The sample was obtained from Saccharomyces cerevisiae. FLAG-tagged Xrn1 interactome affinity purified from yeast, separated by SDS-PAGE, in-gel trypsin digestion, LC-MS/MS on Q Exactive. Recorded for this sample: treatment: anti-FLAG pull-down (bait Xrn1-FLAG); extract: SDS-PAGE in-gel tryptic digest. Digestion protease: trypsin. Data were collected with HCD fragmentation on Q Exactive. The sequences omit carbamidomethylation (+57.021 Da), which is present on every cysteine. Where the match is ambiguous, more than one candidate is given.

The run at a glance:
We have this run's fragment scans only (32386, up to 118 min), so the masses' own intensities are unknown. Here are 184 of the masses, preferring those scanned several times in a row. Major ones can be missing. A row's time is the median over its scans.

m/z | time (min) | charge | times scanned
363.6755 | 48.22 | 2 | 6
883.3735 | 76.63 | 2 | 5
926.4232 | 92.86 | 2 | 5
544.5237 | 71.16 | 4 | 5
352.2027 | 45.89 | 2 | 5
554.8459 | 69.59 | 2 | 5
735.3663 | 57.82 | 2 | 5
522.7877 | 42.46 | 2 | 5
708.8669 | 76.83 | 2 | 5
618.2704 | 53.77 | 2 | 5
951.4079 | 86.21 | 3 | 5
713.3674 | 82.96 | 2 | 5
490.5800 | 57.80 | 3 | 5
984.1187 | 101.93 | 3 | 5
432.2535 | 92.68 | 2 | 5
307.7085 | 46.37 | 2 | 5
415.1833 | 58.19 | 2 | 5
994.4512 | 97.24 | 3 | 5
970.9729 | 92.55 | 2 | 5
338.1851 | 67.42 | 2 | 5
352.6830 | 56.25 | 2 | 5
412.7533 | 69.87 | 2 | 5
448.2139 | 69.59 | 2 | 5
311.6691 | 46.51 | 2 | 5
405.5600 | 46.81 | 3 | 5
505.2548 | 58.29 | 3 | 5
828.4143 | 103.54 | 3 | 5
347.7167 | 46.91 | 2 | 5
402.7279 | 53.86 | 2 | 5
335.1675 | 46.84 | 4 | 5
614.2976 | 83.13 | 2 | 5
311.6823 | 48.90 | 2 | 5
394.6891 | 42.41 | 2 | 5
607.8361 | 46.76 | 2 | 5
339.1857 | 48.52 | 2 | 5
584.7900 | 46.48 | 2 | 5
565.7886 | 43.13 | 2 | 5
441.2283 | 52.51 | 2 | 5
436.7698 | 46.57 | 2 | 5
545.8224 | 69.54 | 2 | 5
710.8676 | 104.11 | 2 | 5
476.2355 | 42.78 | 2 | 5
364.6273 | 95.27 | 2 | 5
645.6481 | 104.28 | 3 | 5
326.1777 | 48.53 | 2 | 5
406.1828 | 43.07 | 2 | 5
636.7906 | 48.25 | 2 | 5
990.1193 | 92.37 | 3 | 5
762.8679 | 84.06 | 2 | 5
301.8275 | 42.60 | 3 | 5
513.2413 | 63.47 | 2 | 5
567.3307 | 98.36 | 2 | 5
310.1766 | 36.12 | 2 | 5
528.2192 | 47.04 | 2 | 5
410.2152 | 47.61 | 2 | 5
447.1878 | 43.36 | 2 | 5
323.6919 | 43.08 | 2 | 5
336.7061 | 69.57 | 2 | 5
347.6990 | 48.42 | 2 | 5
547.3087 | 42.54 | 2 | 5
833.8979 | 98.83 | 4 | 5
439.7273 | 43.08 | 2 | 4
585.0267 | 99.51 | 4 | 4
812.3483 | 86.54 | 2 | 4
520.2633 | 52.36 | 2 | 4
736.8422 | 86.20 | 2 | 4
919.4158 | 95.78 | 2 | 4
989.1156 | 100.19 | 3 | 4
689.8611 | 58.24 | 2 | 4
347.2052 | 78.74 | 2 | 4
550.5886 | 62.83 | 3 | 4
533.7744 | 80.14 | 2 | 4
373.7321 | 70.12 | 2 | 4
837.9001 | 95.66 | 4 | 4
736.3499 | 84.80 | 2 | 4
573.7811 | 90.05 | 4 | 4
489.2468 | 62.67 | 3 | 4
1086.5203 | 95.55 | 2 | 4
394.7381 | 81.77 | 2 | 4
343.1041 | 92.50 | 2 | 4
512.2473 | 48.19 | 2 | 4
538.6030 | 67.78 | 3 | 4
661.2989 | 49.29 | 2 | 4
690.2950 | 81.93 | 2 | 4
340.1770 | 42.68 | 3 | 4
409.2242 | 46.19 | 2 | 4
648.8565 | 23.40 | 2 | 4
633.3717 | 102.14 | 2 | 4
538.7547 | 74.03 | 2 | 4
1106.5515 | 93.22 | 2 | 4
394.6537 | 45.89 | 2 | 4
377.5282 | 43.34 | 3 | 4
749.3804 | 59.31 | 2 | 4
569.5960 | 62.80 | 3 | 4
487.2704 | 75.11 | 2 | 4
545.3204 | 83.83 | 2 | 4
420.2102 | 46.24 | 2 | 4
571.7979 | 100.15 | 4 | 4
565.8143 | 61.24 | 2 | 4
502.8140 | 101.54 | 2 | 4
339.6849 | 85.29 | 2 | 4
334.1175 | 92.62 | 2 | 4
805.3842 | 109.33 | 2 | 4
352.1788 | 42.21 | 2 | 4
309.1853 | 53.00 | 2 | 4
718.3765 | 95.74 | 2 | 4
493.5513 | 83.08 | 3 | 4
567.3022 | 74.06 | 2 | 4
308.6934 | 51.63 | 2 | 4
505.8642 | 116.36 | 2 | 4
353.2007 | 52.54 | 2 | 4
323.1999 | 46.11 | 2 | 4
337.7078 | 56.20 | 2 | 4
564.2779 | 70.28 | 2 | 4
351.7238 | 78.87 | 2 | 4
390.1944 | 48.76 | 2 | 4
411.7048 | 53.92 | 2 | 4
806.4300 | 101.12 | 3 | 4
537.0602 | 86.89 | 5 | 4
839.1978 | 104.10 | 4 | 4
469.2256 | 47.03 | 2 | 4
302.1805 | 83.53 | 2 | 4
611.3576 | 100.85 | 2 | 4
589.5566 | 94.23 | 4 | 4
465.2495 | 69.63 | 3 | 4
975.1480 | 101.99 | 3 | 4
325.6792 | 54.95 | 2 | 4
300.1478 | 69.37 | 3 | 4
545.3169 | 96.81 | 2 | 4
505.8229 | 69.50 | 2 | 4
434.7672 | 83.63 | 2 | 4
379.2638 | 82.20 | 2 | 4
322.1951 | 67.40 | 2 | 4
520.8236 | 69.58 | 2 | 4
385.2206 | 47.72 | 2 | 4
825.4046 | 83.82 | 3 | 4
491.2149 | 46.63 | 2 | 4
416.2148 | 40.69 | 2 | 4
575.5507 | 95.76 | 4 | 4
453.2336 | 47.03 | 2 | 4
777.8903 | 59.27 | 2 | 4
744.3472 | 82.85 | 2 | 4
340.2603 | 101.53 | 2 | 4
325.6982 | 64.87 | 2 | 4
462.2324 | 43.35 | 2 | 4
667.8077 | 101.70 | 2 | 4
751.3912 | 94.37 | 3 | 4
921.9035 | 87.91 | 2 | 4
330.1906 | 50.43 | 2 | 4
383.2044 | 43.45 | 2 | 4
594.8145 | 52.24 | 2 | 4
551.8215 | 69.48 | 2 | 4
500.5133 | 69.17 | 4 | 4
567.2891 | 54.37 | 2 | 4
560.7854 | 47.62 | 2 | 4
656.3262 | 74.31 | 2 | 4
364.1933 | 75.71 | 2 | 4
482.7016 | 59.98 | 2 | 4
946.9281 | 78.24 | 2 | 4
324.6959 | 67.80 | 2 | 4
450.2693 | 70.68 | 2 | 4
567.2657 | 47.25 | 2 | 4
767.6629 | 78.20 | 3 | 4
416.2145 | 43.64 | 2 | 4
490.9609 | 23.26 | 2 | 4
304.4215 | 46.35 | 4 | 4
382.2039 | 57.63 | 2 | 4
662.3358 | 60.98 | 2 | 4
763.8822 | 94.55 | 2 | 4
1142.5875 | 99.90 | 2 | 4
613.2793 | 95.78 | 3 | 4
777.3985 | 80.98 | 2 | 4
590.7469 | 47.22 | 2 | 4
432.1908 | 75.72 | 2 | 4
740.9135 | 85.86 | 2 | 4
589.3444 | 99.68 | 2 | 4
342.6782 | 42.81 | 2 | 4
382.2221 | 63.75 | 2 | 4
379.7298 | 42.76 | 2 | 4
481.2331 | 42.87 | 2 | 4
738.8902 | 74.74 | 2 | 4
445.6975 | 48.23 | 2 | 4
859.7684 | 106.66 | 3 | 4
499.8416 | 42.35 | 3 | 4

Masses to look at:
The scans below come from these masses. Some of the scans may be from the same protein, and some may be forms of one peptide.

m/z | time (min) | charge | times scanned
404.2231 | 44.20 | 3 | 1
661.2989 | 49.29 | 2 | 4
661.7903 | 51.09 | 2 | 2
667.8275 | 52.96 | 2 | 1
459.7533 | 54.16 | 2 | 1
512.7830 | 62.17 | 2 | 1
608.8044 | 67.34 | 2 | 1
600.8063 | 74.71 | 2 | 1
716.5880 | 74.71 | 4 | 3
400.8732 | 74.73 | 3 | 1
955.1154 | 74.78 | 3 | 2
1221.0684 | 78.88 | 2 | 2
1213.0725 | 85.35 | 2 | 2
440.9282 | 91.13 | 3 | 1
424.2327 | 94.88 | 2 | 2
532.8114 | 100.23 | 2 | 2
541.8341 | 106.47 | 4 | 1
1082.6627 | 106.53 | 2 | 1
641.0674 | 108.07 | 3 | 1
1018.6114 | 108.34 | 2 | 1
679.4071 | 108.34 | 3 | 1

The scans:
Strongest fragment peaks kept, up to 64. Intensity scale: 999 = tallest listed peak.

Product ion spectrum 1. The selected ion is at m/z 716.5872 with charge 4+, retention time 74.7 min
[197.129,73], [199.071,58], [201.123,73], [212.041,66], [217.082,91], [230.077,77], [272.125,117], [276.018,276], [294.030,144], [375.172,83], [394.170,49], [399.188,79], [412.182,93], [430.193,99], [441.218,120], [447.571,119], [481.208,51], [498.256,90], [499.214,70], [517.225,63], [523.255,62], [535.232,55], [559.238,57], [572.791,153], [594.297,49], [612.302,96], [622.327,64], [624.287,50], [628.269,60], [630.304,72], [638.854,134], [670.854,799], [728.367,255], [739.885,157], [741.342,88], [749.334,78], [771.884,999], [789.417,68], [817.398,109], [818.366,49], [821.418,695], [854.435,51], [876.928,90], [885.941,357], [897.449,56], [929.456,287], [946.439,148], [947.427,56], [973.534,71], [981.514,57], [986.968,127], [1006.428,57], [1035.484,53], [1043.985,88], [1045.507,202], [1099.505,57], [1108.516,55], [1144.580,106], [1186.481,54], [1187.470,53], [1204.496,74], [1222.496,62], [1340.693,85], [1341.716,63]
Peaks accounted for: 197.13 -> internal PV, 199.07 -> internal SE-H2O, 201.12 -> internal SL, 217.08 -> internal SE, 230.08 -> internal ND, 272.13 -> b3-H2O, 399.19 -> internal VSDP, 430.19 -> b5-H2O, 441.22 -> y3, 447.57 -> y11^3+, 517.23 -> b6-H2O, 523.26 -> y8^2+, 535.23 -> b6, 572.79 -> y9^2+, 622.33 -> y10^2+, 630.30 -> b7-H2O, 638.85 -> y11-CH4SO^2+, 670.85 -> y11^2+, 728.37 -> y12^2+, 739.89 -> y13-CH4SO^2+, 771.88 -> y13^2+, 789.42 -> y14-CH4SO^2+, 817.40 -> y6, 821.42 -> y14^2+, 876.93 -> y15-H2O^2+, 885.94 -> y15^2+, 897.45 -> y16-CH4SO^2+, 929.46 -> y16^2+, 946.44 -> y7, 981.51 -> y8-CH4SO, 986.97 -> y17^2+, 1006.43 -> b10, 1035.48 -> y18-NH3^2+, 1043.99 -> y18^2+, 1045.51 -> y8, 1099.51 -> y19-H2O^2+, 1108.52 -> y19^2+, 1144.58 -> y9, 1204.50 -> b12-H2O, 1222.50 -> b12, 1340.69 -> y11
Sequence: STTSASLENDSEVSDPVVVETM[+15.9949]KHER
Confidence in the match: secure
Protein: Cell division control protein 73 (CDC73, Q06697)

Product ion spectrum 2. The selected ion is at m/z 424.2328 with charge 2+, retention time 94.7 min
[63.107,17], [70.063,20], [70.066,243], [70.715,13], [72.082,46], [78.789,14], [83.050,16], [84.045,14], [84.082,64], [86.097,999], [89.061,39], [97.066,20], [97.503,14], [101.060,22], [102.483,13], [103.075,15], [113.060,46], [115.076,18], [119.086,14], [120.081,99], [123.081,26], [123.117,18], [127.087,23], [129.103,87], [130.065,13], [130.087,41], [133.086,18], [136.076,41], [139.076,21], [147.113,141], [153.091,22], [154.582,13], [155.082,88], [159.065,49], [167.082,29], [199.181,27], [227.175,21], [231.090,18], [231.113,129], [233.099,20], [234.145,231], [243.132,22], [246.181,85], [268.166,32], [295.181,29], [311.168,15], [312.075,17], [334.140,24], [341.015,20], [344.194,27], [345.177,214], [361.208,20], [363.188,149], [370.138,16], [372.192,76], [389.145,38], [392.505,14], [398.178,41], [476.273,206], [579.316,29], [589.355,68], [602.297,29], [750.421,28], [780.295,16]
Peaks accounted for: 84.05 -> a1, 84.08 -> immonium K-NH3, 86.10 -> immonium L/I, 120.08 -> immonium F, 129.10 -> y1-H2O, 130.09 -> y1-NH3, 147.11 -> y1, 199.18 -> internal LL-CO, 227.18 -> internal LL, 231.11 -> a2, 234.15 -> y2, 243.13 -> internal LE, 295.18 -> y5^2+, 344.19 -> a3, 345.18 -> y3-H2O, 363.19 -> y3, 372.19 -> b3, 476.27 -> y4, 589.36 -> y5
Sequence: [-17.0265]-QFLLESK
Confidence in the match: secure
Protein: Cell division control protein 73 (CDC73, Q06697)

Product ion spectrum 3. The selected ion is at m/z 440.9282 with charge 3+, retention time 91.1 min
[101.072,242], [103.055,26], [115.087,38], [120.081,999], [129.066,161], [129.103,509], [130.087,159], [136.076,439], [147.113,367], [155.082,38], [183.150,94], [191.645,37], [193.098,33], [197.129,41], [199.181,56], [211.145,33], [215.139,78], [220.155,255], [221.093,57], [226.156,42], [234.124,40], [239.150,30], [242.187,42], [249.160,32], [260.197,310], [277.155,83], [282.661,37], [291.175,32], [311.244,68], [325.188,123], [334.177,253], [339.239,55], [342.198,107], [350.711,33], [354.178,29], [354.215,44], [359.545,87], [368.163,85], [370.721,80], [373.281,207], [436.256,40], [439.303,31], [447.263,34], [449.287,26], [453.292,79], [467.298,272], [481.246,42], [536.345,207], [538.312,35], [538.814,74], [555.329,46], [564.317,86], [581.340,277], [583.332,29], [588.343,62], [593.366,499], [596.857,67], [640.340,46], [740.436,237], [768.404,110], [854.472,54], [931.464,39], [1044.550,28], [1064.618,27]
Peaks accounted for: 101.07 -> a2, 120.08 -> immonium F, 129.07 -> b2, 129.10 -> y1-H2O, 130.09 -> y1-NH3, 136.08 -> immonium Y, 147.11 -> y1, 183.15 -> internal PI-CO, 193.10 -> internal GY-CO, 211.15 -> internal PI, 221.09 -> internal GY, 226.16 -> internal KP, 239.15 -> b3-H2O, 242.19 -> y2-H2O, 249.16 -> internal YL-CO, 260.20 -> y2, 277.16 -> internal YL, 282.66 -> b6-NH3^2+, 291.18 -> b6^2+, 325.19 -> internal PIN, 334.18 -> internal GYL, 339.24 -> internal KPI, 354.22 -> b4, 368.16 -> internal FGY, 370.72 -> y6^2+, 373.28 -> y3, 439.30 -> a5, 447.26 -> internal GYLI, 449.29 -> b5-H2O, 467.30 -> b5, 481.25 -> internal FGYL, 536.35 -> y4, 564.32 -> b6-NH3, 581.34 -> b6, 588.34 -> y10-NH3^2+, 593.37 -> y5, 596.86 -> y10^2+, 740.44 -> y6, 768.40 -> b8-NH3, 854.47 -> y7, 931.46 -> b9-NH3, 1044.55 -> b10-NH3, 1064.62 -> y9
Sequence: GAKPINFGYLIK
Confidence in the match: secure
Protein: Cell division control protein 73 (CDC73, Q06697)

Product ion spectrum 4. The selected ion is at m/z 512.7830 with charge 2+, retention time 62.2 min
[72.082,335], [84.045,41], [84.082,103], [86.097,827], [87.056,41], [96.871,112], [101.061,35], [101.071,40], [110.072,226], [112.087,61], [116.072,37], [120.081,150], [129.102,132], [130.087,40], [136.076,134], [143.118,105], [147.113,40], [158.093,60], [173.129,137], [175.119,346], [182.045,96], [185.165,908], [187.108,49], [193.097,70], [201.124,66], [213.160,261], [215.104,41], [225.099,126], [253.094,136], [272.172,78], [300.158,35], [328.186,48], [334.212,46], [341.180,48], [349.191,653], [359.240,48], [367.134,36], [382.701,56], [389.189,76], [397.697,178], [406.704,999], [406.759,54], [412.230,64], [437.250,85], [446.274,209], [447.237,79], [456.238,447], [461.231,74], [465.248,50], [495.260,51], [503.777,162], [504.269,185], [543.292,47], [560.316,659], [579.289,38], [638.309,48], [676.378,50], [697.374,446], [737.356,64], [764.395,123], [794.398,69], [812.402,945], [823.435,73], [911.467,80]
Peaks accounted for: 72.08 -> immonium V, 86.10 -> immonium L/I, 87.06 -> immonium N, 110.07 -> immonium H, 112.09 -> immonium R-NH3, 158.09 -> y1-NH3, 175.12 -> y1, 185.17 -> a2, 187.11 -> internal VD-CO, 213.16 -> b2, 215.10 -> internal VD, 225.10 -> internal DH-CO, 253.09 -> internal DH, 328.19 -> b3, 349.19 -> y6^2+, 359.24 -> y3, 367.13 -> internal DHN, 397.70 -> y7-H2O^2+, 406.70 -> y7^2+, 437.25 -> a4, 446.27 -> y4, 447.24 -> b4-H2O, 456.24 -> y8^2+, 465.25 -> b4, 503.78 -> p-H2O^2+, 504.27 -> p-NH3^2+, 543.29 -> y5-NH3, 560.32 -> y5, 579.29 -> b5, 697.37 -> y6, 737.36 -> b7, 794.40 -> y7-H2O, 812.40 -> y7, 911.47 -> y8
Sequence: LVDHNSALR
Confidence in the match: secure
Protein: Cell division control protein 73 (CDC73, Q06697)

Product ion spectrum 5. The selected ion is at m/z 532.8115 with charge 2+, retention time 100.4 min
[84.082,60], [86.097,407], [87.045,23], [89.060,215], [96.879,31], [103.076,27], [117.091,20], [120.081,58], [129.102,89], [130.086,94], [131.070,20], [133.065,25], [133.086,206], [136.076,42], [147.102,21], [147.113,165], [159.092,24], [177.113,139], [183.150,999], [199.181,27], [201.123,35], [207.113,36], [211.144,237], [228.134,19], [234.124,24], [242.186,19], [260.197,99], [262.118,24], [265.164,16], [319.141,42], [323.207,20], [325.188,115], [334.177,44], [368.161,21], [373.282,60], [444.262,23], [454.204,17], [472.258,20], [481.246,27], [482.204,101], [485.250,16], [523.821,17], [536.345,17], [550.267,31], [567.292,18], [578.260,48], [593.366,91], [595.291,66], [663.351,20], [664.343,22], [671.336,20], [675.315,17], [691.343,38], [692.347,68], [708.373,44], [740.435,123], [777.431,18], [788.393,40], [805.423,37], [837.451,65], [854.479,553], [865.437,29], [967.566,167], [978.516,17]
Against scan 3, this peptide measures about 256.15 Da lighter. Recurring here: that scan's y1, y2, y3, y4, y5, y6 and y7. Shifted by that mass: that scan's b5 to 211.14 (b2 here), b6 to 325.19 (b3 here).
Peaks accounted for: 84.08 -> immonium K-NH3, 86.10 -> immonium L/I, 120.08 -> immonium F, 129.10 -> y1-H2O, 130.09 -> y1-NH3, 136.08 -> immonium Y, 147.11 -> y1, 183.15 -> a2, 211.14 -> b2, 228.13 -> internal IN, 234.12 -> internal NF-CO, 242.19 -> y2-H2O, 260.20 -> y2, 262.12 -> internal NF, 319.14 -> internal NFG, 325.19 -> b3, 334.18 -> internal GYL, 368.16 -> internal FGY, 373.28 -> y3, 444.26 -> a4, 472.26 -> b4, 481.25 -> internal FGYL, 482.20 -> internal NFGY, 536.35 -> y4, 593.37 -> y5, 664.34 -> a6, 675.32 -> b6-NH3, 692.35 -> b6, 740.44 -> y6, 777.43 -> a7, 788.39 -> b7-NH3, 805.42 -> b7, 837.45 -> y7-NH3, 854.48 -> y7, 967.57 -> y8
Sequence: PINFGYLIK
Confidence in the match: secure
Protein: Cell division control protein 73 (CDC73, Q06697)

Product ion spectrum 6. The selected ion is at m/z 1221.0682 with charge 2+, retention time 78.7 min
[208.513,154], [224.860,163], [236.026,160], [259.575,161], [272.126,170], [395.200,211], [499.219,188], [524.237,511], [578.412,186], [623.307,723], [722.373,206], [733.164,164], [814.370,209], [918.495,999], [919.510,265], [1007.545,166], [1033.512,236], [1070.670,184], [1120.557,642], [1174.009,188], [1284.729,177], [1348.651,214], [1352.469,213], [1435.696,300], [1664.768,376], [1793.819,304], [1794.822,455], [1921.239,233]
Against scan 1, this peptide measures about 422.20 Da lighter. Moved by the same mass: scan 1's y6 to 395.20 (y3 here), y7 to 524.24 (y4 here), y8 to 623.31 (y5 here), y9 to 722.37 (y6 here), y11 to 918.50 (y8 here).
Peaks accounted for: 272.13 -> b3-H2O, 395.20 -> y3, 524.24 -> y4, 623.31 -> y5, 722.37 -> y6, 918.50 -> y8, 1033.51 -> y9, 1120.56 -> y10, 1348.65 -> y12, 1435.70 -> y13, 1664.77 -> y15, 1793.82 -> y16, 1794.82 -> y16 13C
Sequence: STTSASLENDSEVSDPVVVETM[+15.9949]K
Confidence in the match: secure
Protein: Cell division control protein 73 (CDC73, Q06697)

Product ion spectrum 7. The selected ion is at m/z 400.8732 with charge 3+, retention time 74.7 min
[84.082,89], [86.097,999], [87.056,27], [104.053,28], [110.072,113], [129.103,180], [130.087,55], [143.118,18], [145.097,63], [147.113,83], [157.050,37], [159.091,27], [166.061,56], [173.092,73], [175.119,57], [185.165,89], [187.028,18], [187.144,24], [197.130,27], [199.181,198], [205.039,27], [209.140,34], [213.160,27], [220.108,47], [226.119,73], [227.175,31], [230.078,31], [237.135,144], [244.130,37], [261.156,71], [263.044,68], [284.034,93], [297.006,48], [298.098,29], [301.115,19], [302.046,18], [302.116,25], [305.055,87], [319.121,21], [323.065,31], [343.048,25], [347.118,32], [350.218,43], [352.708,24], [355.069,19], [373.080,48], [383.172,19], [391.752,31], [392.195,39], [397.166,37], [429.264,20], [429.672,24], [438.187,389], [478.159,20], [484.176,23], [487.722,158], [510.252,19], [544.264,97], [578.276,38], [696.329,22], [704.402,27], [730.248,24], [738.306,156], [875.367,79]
Peaks accounted for: 84.08 -> immonium K-NH3, 86.10 -> immonium L/I, 87.06 -> immonium N, 104.05 -> immonium M, 110.07 -> immonium H, 129.10 -> y1-H2O, 130.09 -> y1-NH3, 147.11 -> y1, 159.09 -> immonium W, 185.17 -> internal IV-CO, 199.18 -> a2, 209.14 -> internal VH-CO, 213.16 -> internal IV, 227.18 -> b2, 237.14 -> internal VH, 244.13 -> y2-NH3, 261.16 -> y2, 298.10 -> internal HC, 319.12 -> internal CW-CO, 347.12 -> internal CW, 350.22 -> internal IVH, 392.20 -> y3, 397.17 -> internal VHC, 429.67 -> y6-NH3^2+, 438.19 -> y6^2+, 478.16 -> internal CWM, 484.18 -> internal HCW, 487.72 -> y7^2+, 510.25 -> internal IVHC, 544.26 -> y8^2+, 578.28 -> y4, 738.31 -> y5, 875.37 -> y6
Sequence: IIVHCWMNK
Confidence in the match: secure
Protein: Cell division control protein 73 (CDC73, Q06697)

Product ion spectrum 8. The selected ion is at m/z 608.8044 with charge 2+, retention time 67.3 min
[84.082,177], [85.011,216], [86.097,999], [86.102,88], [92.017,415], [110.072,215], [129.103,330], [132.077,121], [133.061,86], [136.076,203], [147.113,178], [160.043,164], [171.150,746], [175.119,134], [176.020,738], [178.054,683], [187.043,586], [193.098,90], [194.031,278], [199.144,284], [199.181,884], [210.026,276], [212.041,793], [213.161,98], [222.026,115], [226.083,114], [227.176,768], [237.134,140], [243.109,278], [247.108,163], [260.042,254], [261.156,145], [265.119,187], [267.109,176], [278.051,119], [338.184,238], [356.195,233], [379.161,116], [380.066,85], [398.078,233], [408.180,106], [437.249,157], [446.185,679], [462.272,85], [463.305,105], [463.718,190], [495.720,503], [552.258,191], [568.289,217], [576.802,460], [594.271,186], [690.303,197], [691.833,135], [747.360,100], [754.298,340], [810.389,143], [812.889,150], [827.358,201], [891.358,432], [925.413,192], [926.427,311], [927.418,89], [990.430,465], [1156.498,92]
Against scan 7, this peptide measures about 16.00 Da heavier. The peaks in common include that scan's b2, y1 and y2. Moved by the same mass, divided by the ion's charge: that scan's y4 to 594.27, y5 to 754.30, y6 to 891.36, y6^2+ to 446.19, y7^2+ to 495.72.
Peaks accounted for: 84.08 -> immonium K-NH3, 86.10 -> immonium L/I, 110.07 -> immonium H, 129.10 -> y1-H2O, 147.11 -> y1, 199.18 -> a2, 227.18 -> b2, 261.16 -> y2, 446.19 -> y6^2+, 463.31 -> b4, 463.72 -> y7-CH4SO^2+, 495.72 -> y7^2+, 552.26 -> y8^2+, 576.80 -> p-CH4SO^2+, 594.27 -> y4, 690.30 -> y5-CH4SO, 754.30 -> y5, 827.36 -> y6-CH4SO, 891.36 -> y6, 926.43 -> y7-CH4SO, 990.43 -> y7
Sequence: IIVHCWM[+15.9949]NK
Confidence in the match: secure
Protein: Cell division control protein 73 (CDC73, Q06697)

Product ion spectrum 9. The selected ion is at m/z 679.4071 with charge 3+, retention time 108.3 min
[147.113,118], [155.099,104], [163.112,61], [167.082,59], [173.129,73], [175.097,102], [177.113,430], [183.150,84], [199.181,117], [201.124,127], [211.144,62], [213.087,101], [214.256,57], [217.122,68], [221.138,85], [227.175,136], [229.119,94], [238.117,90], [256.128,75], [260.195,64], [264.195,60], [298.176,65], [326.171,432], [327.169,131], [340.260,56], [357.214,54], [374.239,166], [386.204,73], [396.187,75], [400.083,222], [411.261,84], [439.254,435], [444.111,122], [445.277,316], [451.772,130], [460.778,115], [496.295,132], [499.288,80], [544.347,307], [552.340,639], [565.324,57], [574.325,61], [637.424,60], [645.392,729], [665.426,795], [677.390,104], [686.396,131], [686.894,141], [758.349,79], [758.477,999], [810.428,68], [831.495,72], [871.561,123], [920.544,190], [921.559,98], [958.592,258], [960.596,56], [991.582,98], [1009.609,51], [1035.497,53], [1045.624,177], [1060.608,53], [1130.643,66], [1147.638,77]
Peaks accounted for: 147.11 -> y1, 173.13 -> internal SI-CO, 183.15 -> internal PI-CO, 199.18 -> internal II-CO, 201.12 -> internal SI, 211.14 -> internal PI, 213.09 -> b2, 227.18 -> internal II, 238.12 -> internal PSA-H2O, 256.13 -> internal PSA, 260.20 -> y2, 298.18 -> a3, 326.17 -> b3, 340.26 -> internal IIL, 357.21 -> y3-NH3, 374.24 -> y3, 386.20 -> internal TVAN, 411.26 -> a4, 439.25 -> b4, 445.28 -> y4, 544.35 -> y5, 552.34 -> b5, 637.42 -> a6, 645.39 -> y6, 665.43 -> b6, 677.39 -> y14-H2O^2+, 686.40 -> y14^2+, 686.89 -> y14^2+ 13C, 758.48 -> y7, 831.50 -> b8-H2O, 871.56 -> y8, 920.54 -> b9, 958.59 -> y9, 991.58 -> b10, 1045.62 -> y10, 1060.61 -> b11-H2O, 1147.64 -> b12-H2O
Sequence: DPIILIPSAASSILTVANIK
Confidence in the match: secure
Protein: Cell division control protein 73 (CDC73, Q06697)

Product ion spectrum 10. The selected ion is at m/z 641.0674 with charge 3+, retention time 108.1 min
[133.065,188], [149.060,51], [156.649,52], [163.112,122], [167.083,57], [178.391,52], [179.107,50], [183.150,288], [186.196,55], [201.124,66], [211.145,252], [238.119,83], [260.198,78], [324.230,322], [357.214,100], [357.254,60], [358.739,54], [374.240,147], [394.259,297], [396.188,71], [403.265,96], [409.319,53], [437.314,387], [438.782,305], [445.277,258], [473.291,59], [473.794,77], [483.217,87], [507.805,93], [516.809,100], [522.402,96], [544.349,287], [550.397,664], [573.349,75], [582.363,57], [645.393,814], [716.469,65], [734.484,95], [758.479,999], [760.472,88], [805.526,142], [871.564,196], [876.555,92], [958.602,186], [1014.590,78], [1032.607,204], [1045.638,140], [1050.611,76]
Against scan 9, this peptide measures about 115.02 Da lighter. Shared peaks include that scan's y3, y4, y5, y6, y7, y8, y9 and y10. Moved by the same mass: scan 9's b3 to 211.15 (b2 here), b4 to 324.23 (b3 here), b5 to 437.31 (b4 here), b6 to 550.40 (b5 here), b9 to 805.53 (b8 here).
Peaks accounted for: 179.11 -> y3-NH3^2+, 183.15 -> a2, 201.12 -> internal SI, 211.15 -> b2, 260.20 -> y2, 324.23 -> b3, 357.21 -> y3-NH3, 374.24 -> y3, 409.32 -> a4, 437.31 -> b4, 445.28 -> y4, 522.40 -> a5, 544.35 -> y5, 550.40 -> b5, 645.39 -> y6, 716.47 -> b7-H2O, 734.48 -> b7, 758.48 -> y7, 805.53 -> b8, 871.56 -> y8, 876.56 -> b9, 958.60 -> y9, 1032.61 -> b11-H2O, 1045.64 -> y10, 1050.61 -> b11
Sequence: PIILIPSAASSILTVANIK
Confidence in the match: secure
Protein: Cell division control protein 73 (CDC73, Q06697)

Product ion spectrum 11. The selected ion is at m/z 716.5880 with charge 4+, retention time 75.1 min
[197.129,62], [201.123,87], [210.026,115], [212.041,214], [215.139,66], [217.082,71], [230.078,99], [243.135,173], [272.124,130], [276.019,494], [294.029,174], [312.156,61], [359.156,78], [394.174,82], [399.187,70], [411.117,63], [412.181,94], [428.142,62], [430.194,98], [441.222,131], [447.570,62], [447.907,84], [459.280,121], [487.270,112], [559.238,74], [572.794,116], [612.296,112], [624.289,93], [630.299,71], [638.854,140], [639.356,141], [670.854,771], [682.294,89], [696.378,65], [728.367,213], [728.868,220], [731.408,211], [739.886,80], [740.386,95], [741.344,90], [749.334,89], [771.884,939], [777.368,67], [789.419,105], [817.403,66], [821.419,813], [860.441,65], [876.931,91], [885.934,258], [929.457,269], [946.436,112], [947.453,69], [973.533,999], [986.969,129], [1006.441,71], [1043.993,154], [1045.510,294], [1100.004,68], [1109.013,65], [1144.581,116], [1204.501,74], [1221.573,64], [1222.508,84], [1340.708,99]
Same precursor as scan 1 and at about the same time. Shared peaks include scan 1's y11^3+, y12^2+, y13^2+, y14^2+, y15^2+, y16^2+, y17^2+ and y18^2+.
Peaks accounted for: 197.13 -> internal PV, 201.12 -> internal SL, 215.14 -> internal LE-CO, 217.08 -> internal SE, 230.08 -> internal ND, 243.14 -> internal LE, 272.12 -> b3-H2O, 312.16 -> internal DPV, 359.16 -> b4-H2O, 399.19 -> internal VSDP, 430.19 -> b5-H2O, 441.22 -> y3, 447.57 -> y11^3+, 447.91 -> y11^3+ 13C, 572.79 -> y9^2+, 638.85 -> y11-CH4SO^2+, 639.36 -> y11-CH4SO^2+ 13C, 670.85 -> y11^2+, 728.37 -> y12^2+, 728.87 -> y12^2+ 13C, 739.89 -> y13-CH4SO^2+, 740.39 -> y13-CH4SO^2+ 13C, 771.88 -> y13^2+, 777.37 -> b8, 789.42 -> y14-CH4SO^2+, 817.40 -> y6, 821.42 -> y14^2+, 876.93 -> y15-H2O^2+, 885.93 -> y15^2+, 929.46 -> y16^2+, 946.44 -> y7, 986.97 -> y17^2+, 1006.44 -> b10, 1043.99 -> y18^2+, 1045.51 -> y8, 1100.00 -> y19-NH3^2+, 1144.58 -> y9, 1204.50 -> b12-H2O, 1222.51 -> b12, 1340.71 -> y11
Sequence: STTSASLENDSEVSDPVVVETM[+15.9949]KHER
Confidence in the match: secure
Protein: Cell division control protein 73 (CDC73, Q06697)

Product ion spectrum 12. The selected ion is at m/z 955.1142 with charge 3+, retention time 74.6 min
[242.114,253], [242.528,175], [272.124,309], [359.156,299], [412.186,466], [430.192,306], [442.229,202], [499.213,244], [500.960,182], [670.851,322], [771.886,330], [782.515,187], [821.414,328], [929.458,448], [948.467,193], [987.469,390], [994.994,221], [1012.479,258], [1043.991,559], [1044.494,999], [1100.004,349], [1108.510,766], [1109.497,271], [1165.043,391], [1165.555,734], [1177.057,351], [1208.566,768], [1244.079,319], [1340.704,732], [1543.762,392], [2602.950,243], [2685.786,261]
Same neutral mass as scan 1, in a different charge state and at about the same time. The peaks in common include scan 1's y11, y11^2+, y13^2+, y14^2+, y16^2+, y18^2+ and y19^2+.
Peaks accounted for: 272.12 -> b3-H2O, 359.16 -> b4-H2O, 430.19 -> b5-H2O, 670.85 -> y11^2+, 771.89 -> y13^2+, 821.41 -> y14^2+, 929.46 -> y16^2+, 1043.99 -> y18^2+, 1044.49 -> y18^2+ 13C, 1100.00 -> y19-NH3^2+, 1108.51 -> y19^2+, 1165.04 -> y20^2+, 1208.57 -> y21^2+, 1244.08 -> y22^2+, 1340.70 -> y11
Sequence: STTSASLENDSEVSDPVVVETM[+15.9949]KHER
Confidence in the match: probable
Protein: Cell division control protein 73 (CDC73, Q06697)

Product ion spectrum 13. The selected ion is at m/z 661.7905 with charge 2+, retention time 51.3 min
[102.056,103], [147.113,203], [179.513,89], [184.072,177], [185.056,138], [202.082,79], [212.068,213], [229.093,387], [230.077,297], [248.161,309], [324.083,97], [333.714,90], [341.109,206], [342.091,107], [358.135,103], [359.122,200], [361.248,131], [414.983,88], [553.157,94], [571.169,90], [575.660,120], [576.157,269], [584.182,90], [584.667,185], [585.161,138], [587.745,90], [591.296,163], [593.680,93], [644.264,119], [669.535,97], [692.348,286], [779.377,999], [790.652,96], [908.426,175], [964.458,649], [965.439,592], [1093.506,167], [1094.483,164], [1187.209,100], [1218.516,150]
Peaks accounted for: 102.06 -> immonium E, 147.11 -> y1, 212.07 -> b2-NH3, 229.09 -> b2, 248.16 -> y2, 341.11 -> b3-NH3, 358.14 -> b3, 361.25 -> y3, 591.30 -> y5, 692.35 -> y6, 779.38 -> y7, 908.43 -> y8, 965.44 -> y9, 1094.48 -> y10
Sequence: NNEGQ[+0.9840]STDDITK
Confidence in the match: probable
Protein: Cell division control protein 73 (CDC73, Q06697)

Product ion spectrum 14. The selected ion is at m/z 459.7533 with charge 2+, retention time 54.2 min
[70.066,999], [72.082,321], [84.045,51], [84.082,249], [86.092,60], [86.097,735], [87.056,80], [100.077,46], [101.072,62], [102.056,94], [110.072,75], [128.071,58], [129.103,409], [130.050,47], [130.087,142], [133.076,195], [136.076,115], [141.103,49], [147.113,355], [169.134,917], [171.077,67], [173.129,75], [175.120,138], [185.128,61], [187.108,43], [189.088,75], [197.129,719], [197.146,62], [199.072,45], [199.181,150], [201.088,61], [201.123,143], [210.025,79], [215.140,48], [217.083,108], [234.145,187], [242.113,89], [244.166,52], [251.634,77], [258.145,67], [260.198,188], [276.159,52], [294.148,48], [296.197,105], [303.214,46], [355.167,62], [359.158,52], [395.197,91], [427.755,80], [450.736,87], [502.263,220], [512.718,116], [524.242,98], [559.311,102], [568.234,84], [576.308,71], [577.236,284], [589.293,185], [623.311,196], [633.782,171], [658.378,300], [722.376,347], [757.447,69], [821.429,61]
Relative to scan 6, the neutral mass is about 1522.63 Da lighter. Shared peaks include scan 6's y3, y4, y5 and y6.
Peaks accounted for: 70.07 -> immonium P, 72.08 -> immonium V, 84.05 -> immonium E-H2O, 84.08 -> immonium K-NH3, 102.06 -> immonium E, 129.10 -> y1-H2O, 130.09 -> y1-NH3, 147.11 -> y1, 169.13 -> a2, 197.13 -> b2, 294.15 -> y2, 296.20 -> b3, 395.20 -> y3, 427.76 -> p-CH4SO^2+, 524.24 -> y4, 559.31 -> y5-CH4SO, 623.31 -> y5, 658.38 -> y6-CH4SO, 722.38 -> y6, 757.45 -> y7-CH4SO
Sequence: PVVVETM[+15.9949]K
Confidence in the match: secure
Protein: Cell division control protein 73 (CDC73, Q06697)

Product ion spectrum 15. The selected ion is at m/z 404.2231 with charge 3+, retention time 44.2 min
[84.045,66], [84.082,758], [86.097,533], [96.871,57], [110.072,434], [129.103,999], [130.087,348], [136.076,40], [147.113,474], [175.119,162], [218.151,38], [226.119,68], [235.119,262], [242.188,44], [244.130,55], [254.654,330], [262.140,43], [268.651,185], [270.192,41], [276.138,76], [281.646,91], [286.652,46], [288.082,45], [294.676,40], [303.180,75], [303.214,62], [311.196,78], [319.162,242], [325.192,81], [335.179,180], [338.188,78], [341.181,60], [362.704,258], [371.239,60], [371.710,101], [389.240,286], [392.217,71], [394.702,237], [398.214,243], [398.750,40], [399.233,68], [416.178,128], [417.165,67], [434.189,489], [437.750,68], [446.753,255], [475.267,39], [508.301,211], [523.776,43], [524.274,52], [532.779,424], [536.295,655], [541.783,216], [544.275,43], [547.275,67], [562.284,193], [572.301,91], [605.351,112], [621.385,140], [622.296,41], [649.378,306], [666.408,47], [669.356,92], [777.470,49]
Peaks accounted for: 84.05 -> immonium E-H2O, 84.08 -> immonium K-NH3, 86.10 -> immonium L/I, 110.07 -> immonium H, 129.10 -> y1-H2O, 130.09 -> y1-NH3, 147.11 -> y1, 242.19 -> internal LK, 244.13 -> y2-H2O, 262.14 -> y2, 268.65 -> b4^2+, 270.19 -> b2, 281.65 -> y5^2+, 288.08 -> internal N[+0.9840]GD, 319.16 -> y3, 325.19 -> b5^2+, 338.19 -> y6^2+, 371.24 -> a3, 389.24 -> b6^2+, 399.23 -> b3, 416.18 -> y4-H2O, 417.17 -> y4-NH3, 434.19 -> y4, 437.75 -> b7-H2O^2+, 446.75 -> b7^2+, 475.27 -> b8^2+, 508.30 -> a4, 523.78 -> b9-H2O^2+, 524.27 -> b9-H2O^2+ 13C, 532.78 -> b9^2+, 536.30 -> b4, 544.28 -> y5-H2O, 562.28 -> y5, 621.39 -> a5, 649.38 -> b5, 777.47 -> b6
Sequence: LREHLKN[+0.9840]GDK
Confidence in the match: secure
Protein: Cell division control protein 73 (CDC73, Q06697)

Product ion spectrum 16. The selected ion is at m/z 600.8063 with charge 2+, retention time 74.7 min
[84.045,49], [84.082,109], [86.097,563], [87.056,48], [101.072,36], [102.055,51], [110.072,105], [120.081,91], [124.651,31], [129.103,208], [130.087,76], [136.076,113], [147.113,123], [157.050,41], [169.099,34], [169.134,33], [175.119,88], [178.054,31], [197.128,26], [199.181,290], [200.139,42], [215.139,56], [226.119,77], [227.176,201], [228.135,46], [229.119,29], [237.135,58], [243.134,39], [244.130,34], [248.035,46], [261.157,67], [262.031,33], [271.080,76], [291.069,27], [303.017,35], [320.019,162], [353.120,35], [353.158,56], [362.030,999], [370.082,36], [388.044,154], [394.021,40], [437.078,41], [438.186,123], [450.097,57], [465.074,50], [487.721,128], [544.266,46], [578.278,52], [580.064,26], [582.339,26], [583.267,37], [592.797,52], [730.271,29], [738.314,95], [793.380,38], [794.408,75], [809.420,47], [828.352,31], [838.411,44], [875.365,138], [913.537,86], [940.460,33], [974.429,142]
Same neutral mass as scan 7, in a different charge state and at about the same time. The peaks in common include that scan's y1, y2, y4, y5, y6, y6^2+, y7^2+ and y8^2+.
Peaks accounted for: 84.08 -> immonium K-NH3, 86.10 -> immonium L/I, 87.06 -> immonium N, 110.07 -> immonium H, 129.10 -> y1-H2O, 130.09 -> y1-NH3, 147.11 -> y1, 199.18 -> a2, 227.18 -> b2, 244.13 -> y2-NH3, 261.16 -> y2, 438.19 -> y6^2+, 487.72 -> y7^2+, 544.27 -> y8^2+, 578.28 -> y4, 738.31 -> y5, 809.42 -> b6, 875.37 -> y6, 940.46 -> b7, 974.43 -> y7
Sequence: IIVHCWMNK
Confidence in the match: secure
Protein: Cell division control protein 73 (CDC73, Q06697)

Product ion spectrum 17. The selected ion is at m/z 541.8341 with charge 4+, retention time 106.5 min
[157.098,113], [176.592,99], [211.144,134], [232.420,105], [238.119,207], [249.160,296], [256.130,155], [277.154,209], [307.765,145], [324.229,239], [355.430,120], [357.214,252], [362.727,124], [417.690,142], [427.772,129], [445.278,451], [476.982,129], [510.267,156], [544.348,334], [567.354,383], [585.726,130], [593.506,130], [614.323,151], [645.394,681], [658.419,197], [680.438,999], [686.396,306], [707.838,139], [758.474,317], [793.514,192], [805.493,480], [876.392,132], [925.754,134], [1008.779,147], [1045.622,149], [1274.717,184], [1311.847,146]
Compared with scan 9, the neutral mass is about 128.11 Da heavier. Shared peaks include scan 9's y4, y5, y6, y7, y10 and y14^2+. Shifted by that mass: scan 9's b4 to 567.35 (b5 here), b5 to 680.44 (b6 here).
Peaks accounted for: 211.14 -> internal PI, 238.12 -> internal PSA-H2O, 256.13 -> internal PSA, 324.23 -> internal PII, 357.21 -> y3-NH3, 427.77 -> y8-NH3^2+, 445.28 -> y4, 544.35 -> y5, 567.35 -> b5, 645.39 -> y6, 680.44 -> b6, 686.40 -> y14^2+, 758.47 -> y7, 793.51 -> b7, 1045.62 -> y10, 1274.72 -> y13
Sequence: KDPIILIPSAASSILTVANIK
Confidence in the match: probable
Protein: Cell division control protein 73 (CDC73, Q06697)

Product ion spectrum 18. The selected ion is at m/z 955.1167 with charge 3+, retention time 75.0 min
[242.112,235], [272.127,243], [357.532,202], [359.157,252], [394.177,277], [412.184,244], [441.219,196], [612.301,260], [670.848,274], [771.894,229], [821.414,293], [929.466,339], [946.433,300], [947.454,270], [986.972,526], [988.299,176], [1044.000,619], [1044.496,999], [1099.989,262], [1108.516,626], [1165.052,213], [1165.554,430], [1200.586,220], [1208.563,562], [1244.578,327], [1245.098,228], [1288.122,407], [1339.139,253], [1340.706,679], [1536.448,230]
The same neutral mass as scan 11, at another charge and at about the same time. Shared peaks include scan 11's y7, y11, y11^2+, y13^2+, y14^2+, y16^2+, y17^2+ and y18^2+.
Peaks accounted for: 272.13 -> b3-H2O, 359.16 -> b4-H2O, 441.22 -> y3, 670.85 -> y11^2+, 771.89 -> y13^2+, 821.41 -> y14^2+, 929.47 -> y16^2+, 946.43 -> y7, 986.97 -> y17^2+, 1044.00 -> y18^2+, 1044.50 -> y18^2+ 13C, 1099.99 -> y19-NH3^2+, 1108.52 -> y19^2+, 1165.05 -> y20^2+, 1165.55 -> y20^2+ 13C, 1208.56 -> y21^2+, 1340.71 -> y11
Sequence: STTSASLENDSEVSDPVVVETM[+15.9949]KHER
Confidence in the match: probable
Protein: Cell division control protein 73 (CDC73, Q06697)

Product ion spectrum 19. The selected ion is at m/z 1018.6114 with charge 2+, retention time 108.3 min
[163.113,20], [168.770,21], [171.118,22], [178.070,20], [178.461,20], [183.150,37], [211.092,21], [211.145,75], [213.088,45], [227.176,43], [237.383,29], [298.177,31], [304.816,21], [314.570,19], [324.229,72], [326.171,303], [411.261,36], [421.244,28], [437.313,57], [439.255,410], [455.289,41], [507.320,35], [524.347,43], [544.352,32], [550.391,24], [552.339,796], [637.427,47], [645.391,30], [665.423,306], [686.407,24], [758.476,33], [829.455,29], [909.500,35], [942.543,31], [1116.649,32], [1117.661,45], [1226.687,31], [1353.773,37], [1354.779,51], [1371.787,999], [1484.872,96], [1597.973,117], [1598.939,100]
The same neutral mass as scan 9, in a different charge state and at about the same time. The peaks in common include that scan's b2, b3, b4, b5, b6, y5, y6 and y7.
Peaks accounted for: 183.15 -> internal PI-CO, 211.15 -> internal PI, 213.09 -> b2, 227.18 -> internal II, 298.18 -> a3, 324.23 -> internal PII, 326.17 -> b3, 411.26 -> a4, 421.24 -> b4-H2O, 437.31 -> internal PIIL, 439.26 -> b4, 524.35 -> a5, 544.35 -> y5, 552.34 -> b5, 637.43 -> a6, 645.39 -> y6, 665.42 -> b6, 758.48 -> y7, 1116.65 -> y11, 1353.77 -> y14-H2O, 1354.78 -> y14-H2O 13C, 1371.79 -> y14, 1484.87 -> y15, 1597.97 -> y16
Sequence: DPIILIPSAASSILTVANIK
Confidence in the match: probable
Protein: Cell division control protein 73 (CDC73, Q06697)

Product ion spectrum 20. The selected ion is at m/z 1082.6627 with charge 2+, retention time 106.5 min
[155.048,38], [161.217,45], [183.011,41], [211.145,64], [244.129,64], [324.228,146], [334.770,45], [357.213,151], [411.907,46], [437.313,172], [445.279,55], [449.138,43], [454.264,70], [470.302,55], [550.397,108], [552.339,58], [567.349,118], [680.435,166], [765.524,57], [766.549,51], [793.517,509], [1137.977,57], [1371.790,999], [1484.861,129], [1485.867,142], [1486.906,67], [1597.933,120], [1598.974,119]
Same neutral mass as scan 17, in a different charge state and at about the same time. Shared peaks include that scan's b5, b6, b7 and y4.
Peaks accounted for: 211.15 -> internal PI, 244.13 -> b2, 324.23 -> internal PII, 357.21 -> y3-NH3, 437.31 -> internal PIIL, 445.28 -> y4, 454.26 -> b4, 550.40 -> internal PIILI, 567.35 -> b5, 680.44 -> b6, 765.52 -> a7, 793.52 -> b7, 1371.79 -> y14, 1484.86 -> y15, 1485.87 -> y15 13C, 1597.93 -> y16
Sequence: KDPIILIPSAASSILTVANIK
Confidence in the match: probable
Protein: Cell division control protein 73 (CDC73, Q06697)

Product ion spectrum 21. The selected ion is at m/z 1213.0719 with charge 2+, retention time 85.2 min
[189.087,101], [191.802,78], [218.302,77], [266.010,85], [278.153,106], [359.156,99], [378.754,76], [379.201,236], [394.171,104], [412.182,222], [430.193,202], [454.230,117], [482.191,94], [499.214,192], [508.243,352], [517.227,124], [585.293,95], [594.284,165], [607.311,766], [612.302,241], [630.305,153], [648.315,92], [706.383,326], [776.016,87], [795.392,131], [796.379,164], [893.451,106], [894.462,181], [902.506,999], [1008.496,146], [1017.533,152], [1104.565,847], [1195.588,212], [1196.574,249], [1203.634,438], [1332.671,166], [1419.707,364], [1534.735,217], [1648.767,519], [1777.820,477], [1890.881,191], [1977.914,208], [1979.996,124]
Against scan 6, the neutral mass is about 15.99 Da lighter. Moved by the same mass: scan 6's y3 to 379.20, y4 to 508.24, y5 to 607.31, y6 to 706.38, y8 to 902.51.
Peaks accounted for: 189.09 -> b2, 278.15 -> y2, 359.16 -> b4-H2O, 379.20 -> y3, 430.19 -> b5-H2O, 508.24 -> y4, 517.23 -> b6-H2O, 607.31 -> y5, 630.31 -> b7-H2O, 648.32 -> b7, 706.38 -> y6, 902.51 -> y8, 1017.53 -> y9, 1104.57 -> y10, 1203.63 -> y11, 1332.67 -> y12, 1419.71 -> y13, 1534.74 -> y14, 1648.77 -> y15, 1777.82 -> y16, 1890.88 -> y17, 1977.91 -> y18
Sequence: STTSASLENDSEVSDPVVVETMK
Confidence in the match: secure
Protein: Cell division control protein 73 (CDC73, Q06697)

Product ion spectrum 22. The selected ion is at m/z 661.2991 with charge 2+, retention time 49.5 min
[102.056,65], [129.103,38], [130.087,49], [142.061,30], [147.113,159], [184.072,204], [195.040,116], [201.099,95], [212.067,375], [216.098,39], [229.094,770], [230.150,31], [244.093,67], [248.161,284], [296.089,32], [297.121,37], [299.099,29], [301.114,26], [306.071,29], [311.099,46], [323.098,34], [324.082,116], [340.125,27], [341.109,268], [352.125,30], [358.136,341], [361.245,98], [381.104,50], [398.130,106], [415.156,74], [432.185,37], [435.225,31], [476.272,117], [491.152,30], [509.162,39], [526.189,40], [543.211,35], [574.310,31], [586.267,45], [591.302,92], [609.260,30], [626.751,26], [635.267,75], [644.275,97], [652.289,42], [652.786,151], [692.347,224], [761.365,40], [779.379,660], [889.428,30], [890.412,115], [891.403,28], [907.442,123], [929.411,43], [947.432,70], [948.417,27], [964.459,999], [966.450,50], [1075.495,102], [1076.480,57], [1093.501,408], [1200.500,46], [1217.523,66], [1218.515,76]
Against scan 13, this peptide measures about 0.98 Da lighter. Shared peaks include that scan's b2, b3, y1, y2, y3, y5, y6 and y7. Shifted by that mass: that scan's y8 to 907.44, y9 to 964.46, y10 to 1093.50.
Peaks accounted for: 102.06 -> immonium E, 129.10 -> y1-H2O, 130.09 -> y1-NH3, 147.11 -> y1, 201.10 -> a2, 212.07 -> b2-NH3, 216.10 -> internal QS, 229.09 -> b2, 230.15 -> y2-H2O, 244.09 -> internal NE, 248.16 -> y2, 301.11 -> internal NEG, 340.13 -> b3-H2O, 341.11 -> b3-NH3, 358.14 -> b3, 361.25 -> y3, 398.13 -> b4-NH3, 415.16 -> b4, 476.27 -> y4, 526.19 -> b5-NH3, 543.21 -> b5, 591.30 -> y5, 652.29 -> p-H2O^2+, 652.79 -> p-NH3^2+, 692.35 -> y6, 761.37 -> y7-H2O, 779.38 -> y7, 889.43 -> y8-H2O, 890.41 -> y8-NH3, 907.44 -> y8, 947.43 -> y9-NH3, 964.46 -> y9, 1075.50 -> y10-H2O, 1076.48 -> y10-NH3, 1093.50 -> y10
Sequence: NNEGQSTDDITK
Confidence in the match: secure
Protein: Cell division control protein 73 (CDC73, Q06697)

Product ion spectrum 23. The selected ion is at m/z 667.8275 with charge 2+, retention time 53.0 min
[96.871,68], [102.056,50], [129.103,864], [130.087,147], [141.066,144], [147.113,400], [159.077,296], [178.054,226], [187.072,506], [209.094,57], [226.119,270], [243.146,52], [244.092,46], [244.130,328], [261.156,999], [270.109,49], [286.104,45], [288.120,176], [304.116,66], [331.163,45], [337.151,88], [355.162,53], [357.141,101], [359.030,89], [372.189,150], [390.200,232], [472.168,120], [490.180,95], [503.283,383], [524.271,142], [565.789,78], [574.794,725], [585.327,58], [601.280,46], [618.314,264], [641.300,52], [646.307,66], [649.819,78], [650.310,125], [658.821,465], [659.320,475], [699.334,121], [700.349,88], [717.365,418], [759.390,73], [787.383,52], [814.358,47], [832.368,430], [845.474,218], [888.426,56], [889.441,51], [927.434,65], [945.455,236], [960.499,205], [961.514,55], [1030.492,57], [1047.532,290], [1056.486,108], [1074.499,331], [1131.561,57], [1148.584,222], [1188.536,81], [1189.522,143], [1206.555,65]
Peaks accounted for: 102.06 -> immonium E, 129.10 -> y1-H2O, 130.09 -> y1-NH3, 147.11 -> y1, 159.08 -> a2, 187.07 -> b2, 243.15 -> y2-H2O, 244.09 -> internal EN, 244.13 -> y2-NH3, 261.16 -> y2, 270.11 -> b3-H2O, 286.10 -> internal TSD-H2O, 288.12 -> b3, 304.12 -> internal TSD, 331.16 -> internal SDK, 357.14 -> b4-H2O, 372.19 -> y3-H2O, 390.20 -> y3, 472.17 -> b5-H2O, 490.18 -> b5, 503.28 -> y4, 524.27 -> y9^2+, 565.79 -> y10-H2O^2+, 574.79 -> y10^2+, 601.28 -> y5-NH3, 618.31 -> y5, 658.82 -> p-H2O^2+, 659.32 -> p-NH3^2+, 699.33 -> b7-H2O, 700.35 -> y6-NH3, 814.36 -> b8-H2O, 832.37 -> b8, 845.47 -> y7, 927.43 -> b9-H2O, 945.46 -> b9, 960.50 -> y8, 1047.53 -> y9, 1056.49 -> b10-H2O, 1074.50 -> b10, 1131.56 -> y10-NH3, 1148.58 -> y10, 1188.54 -> b11
Sequence: GETSDKVDIENK
Confidence in the match: secure
Protein: Cell division control protein 73 (CDC73, Q06697)

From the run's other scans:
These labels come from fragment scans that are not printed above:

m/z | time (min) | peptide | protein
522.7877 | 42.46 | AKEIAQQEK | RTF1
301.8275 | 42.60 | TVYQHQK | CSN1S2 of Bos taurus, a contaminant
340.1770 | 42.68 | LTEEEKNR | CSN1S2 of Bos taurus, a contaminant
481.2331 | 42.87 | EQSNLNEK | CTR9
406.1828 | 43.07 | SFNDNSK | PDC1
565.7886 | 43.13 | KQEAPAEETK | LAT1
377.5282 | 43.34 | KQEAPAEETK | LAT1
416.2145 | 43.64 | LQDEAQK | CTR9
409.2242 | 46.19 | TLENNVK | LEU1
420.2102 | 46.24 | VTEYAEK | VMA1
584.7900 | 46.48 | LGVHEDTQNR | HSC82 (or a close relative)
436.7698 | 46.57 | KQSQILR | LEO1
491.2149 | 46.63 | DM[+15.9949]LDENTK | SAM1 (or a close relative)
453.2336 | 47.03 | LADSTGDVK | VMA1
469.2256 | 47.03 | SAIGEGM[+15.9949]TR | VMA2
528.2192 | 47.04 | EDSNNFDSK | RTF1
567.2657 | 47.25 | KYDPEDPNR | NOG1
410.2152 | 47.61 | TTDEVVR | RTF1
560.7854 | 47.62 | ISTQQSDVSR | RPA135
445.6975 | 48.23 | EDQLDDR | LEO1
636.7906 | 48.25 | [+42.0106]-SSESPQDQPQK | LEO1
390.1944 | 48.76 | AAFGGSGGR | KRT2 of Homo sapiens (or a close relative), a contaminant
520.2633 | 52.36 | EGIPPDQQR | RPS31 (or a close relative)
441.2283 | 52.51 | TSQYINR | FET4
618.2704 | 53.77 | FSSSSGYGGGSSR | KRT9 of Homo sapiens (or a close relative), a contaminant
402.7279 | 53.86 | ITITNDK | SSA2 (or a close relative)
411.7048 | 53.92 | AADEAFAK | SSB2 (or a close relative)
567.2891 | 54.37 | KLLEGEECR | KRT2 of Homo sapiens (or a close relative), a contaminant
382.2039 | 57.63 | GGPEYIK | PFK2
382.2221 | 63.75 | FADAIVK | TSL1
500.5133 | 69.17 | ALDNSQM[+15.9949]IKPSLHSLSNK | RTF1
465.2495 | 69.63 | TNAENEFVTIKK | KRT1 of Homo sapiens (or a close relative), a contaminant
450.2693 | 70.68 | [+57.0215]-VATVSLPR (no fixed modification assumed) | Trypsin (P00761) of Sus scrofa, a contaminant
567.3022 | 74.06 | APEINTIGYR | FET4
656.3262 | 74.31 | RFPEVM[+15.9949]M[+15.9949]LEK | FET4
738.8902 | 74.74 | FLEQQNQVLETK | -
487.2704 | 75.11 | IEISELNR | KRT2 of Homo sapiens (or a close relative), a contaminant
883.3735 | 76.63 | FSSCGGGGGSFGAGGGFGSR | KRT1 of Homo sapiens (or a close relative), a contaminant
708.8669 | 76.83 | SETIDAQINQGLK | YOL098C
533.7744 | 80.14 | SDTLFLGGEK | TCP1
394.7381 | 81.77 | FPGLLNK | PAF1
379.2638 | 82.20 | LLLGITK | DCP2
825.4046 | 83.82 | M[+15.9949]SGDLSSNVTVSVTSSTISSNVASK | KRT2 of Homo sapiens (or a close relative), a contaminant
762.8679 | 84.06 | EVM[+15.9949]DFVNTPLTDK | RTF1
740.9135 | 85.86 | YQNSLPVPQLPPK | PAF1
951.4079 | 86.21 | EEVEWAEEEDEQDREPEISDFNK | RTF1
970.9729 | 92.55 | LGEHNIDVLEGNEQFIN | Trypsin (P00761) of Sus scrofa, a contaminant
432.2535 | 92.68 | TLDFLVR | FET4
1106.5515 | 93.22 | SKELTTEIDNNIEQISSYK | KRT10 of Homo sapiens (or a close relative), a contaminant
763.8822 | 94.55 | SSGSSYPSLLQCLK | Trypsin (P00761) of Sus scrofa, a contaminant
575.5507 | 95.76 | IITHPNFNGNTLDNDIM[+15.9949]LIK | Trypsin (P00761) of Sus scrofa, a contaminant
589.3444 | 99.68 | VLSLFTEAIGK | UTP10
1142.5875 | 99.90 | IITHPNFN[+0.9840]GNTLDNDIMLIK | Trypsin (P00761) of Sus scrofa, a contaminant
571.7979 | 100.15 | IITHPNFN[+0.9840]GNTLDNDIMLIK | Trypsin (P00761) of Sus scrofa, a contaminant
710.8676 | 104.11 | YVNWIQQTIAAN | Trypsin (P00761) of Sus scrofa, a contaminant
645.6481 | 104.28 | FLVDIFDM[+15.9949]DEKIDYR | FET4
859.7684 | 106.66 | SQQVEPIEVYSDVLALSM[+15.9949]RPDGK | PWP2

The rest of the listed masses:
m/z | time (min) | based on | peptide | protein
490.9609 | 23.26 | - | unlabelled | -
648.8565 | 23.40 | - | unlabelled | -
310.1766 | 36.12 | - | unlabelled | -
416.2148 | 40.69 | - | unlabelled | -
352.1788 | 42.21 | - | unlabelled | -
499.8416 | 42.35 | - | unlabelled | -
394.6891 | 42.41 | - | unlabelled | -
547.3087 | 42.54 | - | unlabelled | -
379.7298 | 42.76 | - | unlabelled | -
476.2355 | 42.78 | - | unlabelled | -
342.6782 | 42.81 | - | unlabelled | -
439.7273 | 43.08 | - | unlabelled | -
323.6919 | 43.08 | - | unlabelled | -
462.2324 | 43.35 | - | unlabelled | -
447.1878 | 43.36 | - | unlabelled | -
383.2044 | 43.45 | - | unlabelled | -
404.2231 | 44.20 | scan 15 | LREHLKN[+0.9840]GDK | CDC73
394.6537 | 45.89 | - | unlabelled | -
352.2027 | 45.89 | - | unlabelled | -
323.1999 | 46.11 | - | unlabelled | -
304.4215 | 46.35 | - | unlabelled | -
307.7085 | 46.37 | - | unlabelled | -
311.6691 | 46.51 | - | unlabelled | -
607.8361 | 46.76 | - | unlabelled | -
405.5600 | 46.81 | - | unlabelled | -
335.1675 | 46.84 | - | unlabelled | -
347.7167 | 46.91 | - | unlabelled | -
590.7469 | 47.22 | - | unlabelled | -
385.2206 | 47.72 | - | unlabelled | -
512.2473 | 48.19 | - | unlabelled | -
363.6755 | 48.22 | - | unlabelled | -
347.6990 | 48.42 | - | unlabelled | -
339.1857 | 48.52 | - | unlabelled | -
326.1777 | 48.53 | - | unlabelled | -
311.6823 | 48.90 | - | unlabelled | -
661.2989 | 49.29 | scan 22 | NNEGQSTDDITK | CDC73
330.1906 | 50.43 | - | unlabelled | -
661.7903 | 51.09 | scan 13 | NNEGQ[+0.9840]STDDITK | CDC73
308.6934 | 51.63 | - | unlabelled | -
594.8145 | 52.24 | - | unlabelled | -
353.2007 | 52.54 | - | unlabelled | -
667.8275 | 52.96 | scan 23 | GETSDKVDIENK | CDC73
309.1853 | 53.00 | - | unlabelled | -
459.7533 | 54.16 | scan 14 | PVVVETM[+15.9949]K | CDC73
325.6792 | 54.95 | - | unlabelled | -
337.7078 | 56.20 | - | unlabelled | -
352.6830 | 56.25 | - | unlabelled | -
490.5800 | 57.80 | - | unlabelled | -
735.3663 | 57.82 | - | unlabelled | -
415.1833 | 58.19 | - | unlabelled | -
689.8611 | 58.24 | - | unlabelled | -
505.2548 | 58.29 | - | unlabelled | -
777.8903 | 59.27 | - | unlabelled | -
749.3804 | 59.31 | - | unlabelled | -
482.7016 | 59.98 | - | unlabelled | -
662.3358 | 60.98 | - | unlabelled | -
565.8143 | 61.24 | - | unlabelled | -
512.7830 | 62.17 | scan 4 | LVDHNSALR | CDC73
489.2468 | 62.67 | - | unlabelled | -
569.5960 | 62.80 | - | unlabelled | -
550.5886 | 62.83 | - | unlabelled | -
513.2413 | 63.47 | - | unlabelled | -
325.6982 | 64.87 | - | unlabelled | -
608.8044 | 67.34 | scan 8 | IIVHCWM[+15.9949]NK | CDC73
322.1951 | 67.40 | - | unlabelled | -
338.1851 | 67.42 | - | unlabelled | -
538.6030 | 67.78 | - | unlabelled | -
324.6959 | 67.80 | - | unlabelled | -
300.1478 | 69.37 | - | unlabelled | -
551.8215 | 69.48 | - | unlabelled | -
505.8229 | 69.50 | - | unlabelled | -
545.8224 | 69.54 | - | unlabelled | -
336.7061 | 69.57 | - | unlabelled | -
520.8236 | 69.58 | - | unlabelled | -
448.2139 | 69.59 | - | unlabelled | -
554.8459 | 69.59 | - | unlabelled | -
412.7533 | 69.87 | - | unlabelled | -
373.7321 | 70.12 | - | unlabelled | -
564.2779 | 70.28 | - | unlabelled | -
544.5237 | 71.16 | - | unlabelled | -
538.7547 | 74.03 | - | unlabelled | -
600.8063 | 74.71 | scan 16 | IIVHCWMNK | CDC73
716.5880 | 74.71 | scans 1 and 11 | STTSASLENDSEVSDPVVVETM[+15.9949]KHER | CDC73
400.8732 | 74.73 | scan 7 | IIVHCWMNK | CDC73
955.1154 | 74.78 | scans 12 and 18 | STTSASLENDSEVSDPVVVETM[+15.9949]KHER | CDC73
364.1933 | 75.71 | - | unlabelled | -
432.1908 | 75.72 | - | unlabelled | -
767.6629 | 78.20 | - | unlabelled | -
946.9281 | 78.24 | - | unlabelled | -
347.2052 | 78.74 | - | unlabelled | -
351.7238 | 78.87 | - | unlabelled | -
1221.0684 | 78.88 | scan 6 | STTSASLENDSEVSDPVVVETM[+15.9949]K | CDC73
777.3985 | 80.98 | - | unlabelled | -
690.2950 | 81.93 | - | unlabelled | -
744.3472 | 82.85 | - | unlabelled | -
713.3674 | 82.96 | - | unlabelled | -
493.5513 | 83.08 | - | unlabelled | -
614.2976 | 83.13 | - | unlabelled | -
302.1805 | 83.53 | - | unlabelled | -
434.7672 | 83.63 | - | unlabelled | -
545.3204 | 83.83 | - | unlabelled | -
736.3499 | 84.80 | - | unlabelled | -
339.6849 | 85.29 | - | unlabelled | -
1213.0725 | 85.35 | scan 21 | STTSASLENDSEVSDPVVVETMK | CDC73
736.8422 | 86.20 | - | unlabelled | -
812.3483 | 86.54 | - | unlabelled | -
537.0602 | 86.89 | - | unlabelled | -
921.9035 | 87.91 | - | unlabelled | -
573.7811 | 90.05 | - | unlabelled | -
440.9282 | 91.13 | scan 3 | GAKPINFGYLIK | CDC73
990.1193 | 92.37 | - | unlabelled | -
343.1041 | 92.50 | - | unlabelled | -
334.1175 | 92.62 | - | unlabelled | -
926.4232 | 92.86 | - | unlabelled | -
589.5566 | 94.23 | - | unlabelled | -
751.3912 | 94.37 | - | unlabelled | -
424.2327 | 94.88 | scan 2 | [-17.0265]-QFLLESK | CDC73
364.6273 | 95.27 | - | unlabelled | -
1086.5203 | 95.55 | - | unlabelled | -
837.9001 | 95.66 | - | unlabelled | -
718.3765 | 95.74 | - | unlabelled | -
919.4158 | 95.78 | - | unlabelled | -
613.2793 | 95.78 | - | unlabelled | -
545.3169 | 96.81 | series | likely an ethoxylated polymer, in a series with steps of C2H4O | -
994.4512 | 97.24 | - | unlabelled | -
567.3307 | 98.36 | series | likely an ethoxylated polymer, in a series with steps of C2H4O | -
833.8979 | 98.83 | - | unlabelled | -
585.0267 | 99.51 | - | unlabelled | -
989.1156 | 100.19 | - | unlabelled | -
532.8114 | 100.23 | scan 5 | PINFGYLIK | CDC73
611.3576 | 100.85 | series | likely an ethoxylated polymer, in a series with steps of C2H4O | -
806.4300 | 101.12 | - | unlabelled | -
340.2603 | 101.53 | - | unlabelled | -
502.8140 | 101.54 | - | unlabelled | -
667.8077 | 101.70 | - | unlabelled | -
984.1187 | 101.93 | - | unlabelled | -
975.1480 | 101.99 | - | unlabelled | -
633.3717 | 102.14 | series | likely an ethoxylated polymer, in a series with steps of C2H4O | -
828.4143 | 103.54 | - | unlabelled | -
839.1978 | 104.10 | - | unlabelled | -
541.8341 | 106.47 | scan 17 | KDPIILIPSAASSILTVANIK | CDC73
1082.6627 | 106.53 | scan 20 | KDPIILIPSAASSILTVANIK | CDC73
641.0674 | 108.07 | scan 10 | PIILIPSAASSILTVANIK | CDC73
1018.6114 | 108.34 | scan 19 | DPIILIPSAASSILTVANIK | CDC73
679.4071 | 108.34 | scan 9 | DPIILIPSAASSILTVANIK | CDC73
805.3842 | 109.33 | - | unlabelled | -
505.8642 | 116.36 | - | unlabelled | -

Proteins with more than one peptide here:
- Scans 1, 2, 3, 4, 5, 6, 7, 8, 9, 10, 11, 12, 13, 14, 15, 16, 17, 18, 19, 20, 21, 22 and 23: 14 peptides of Cell division control protein 73 (CDC73, Q06697). These scans cover residues 8-17, 22-33, 69-77, 125-136, 147-172, 174-194 and 236-263 of its 393 residues.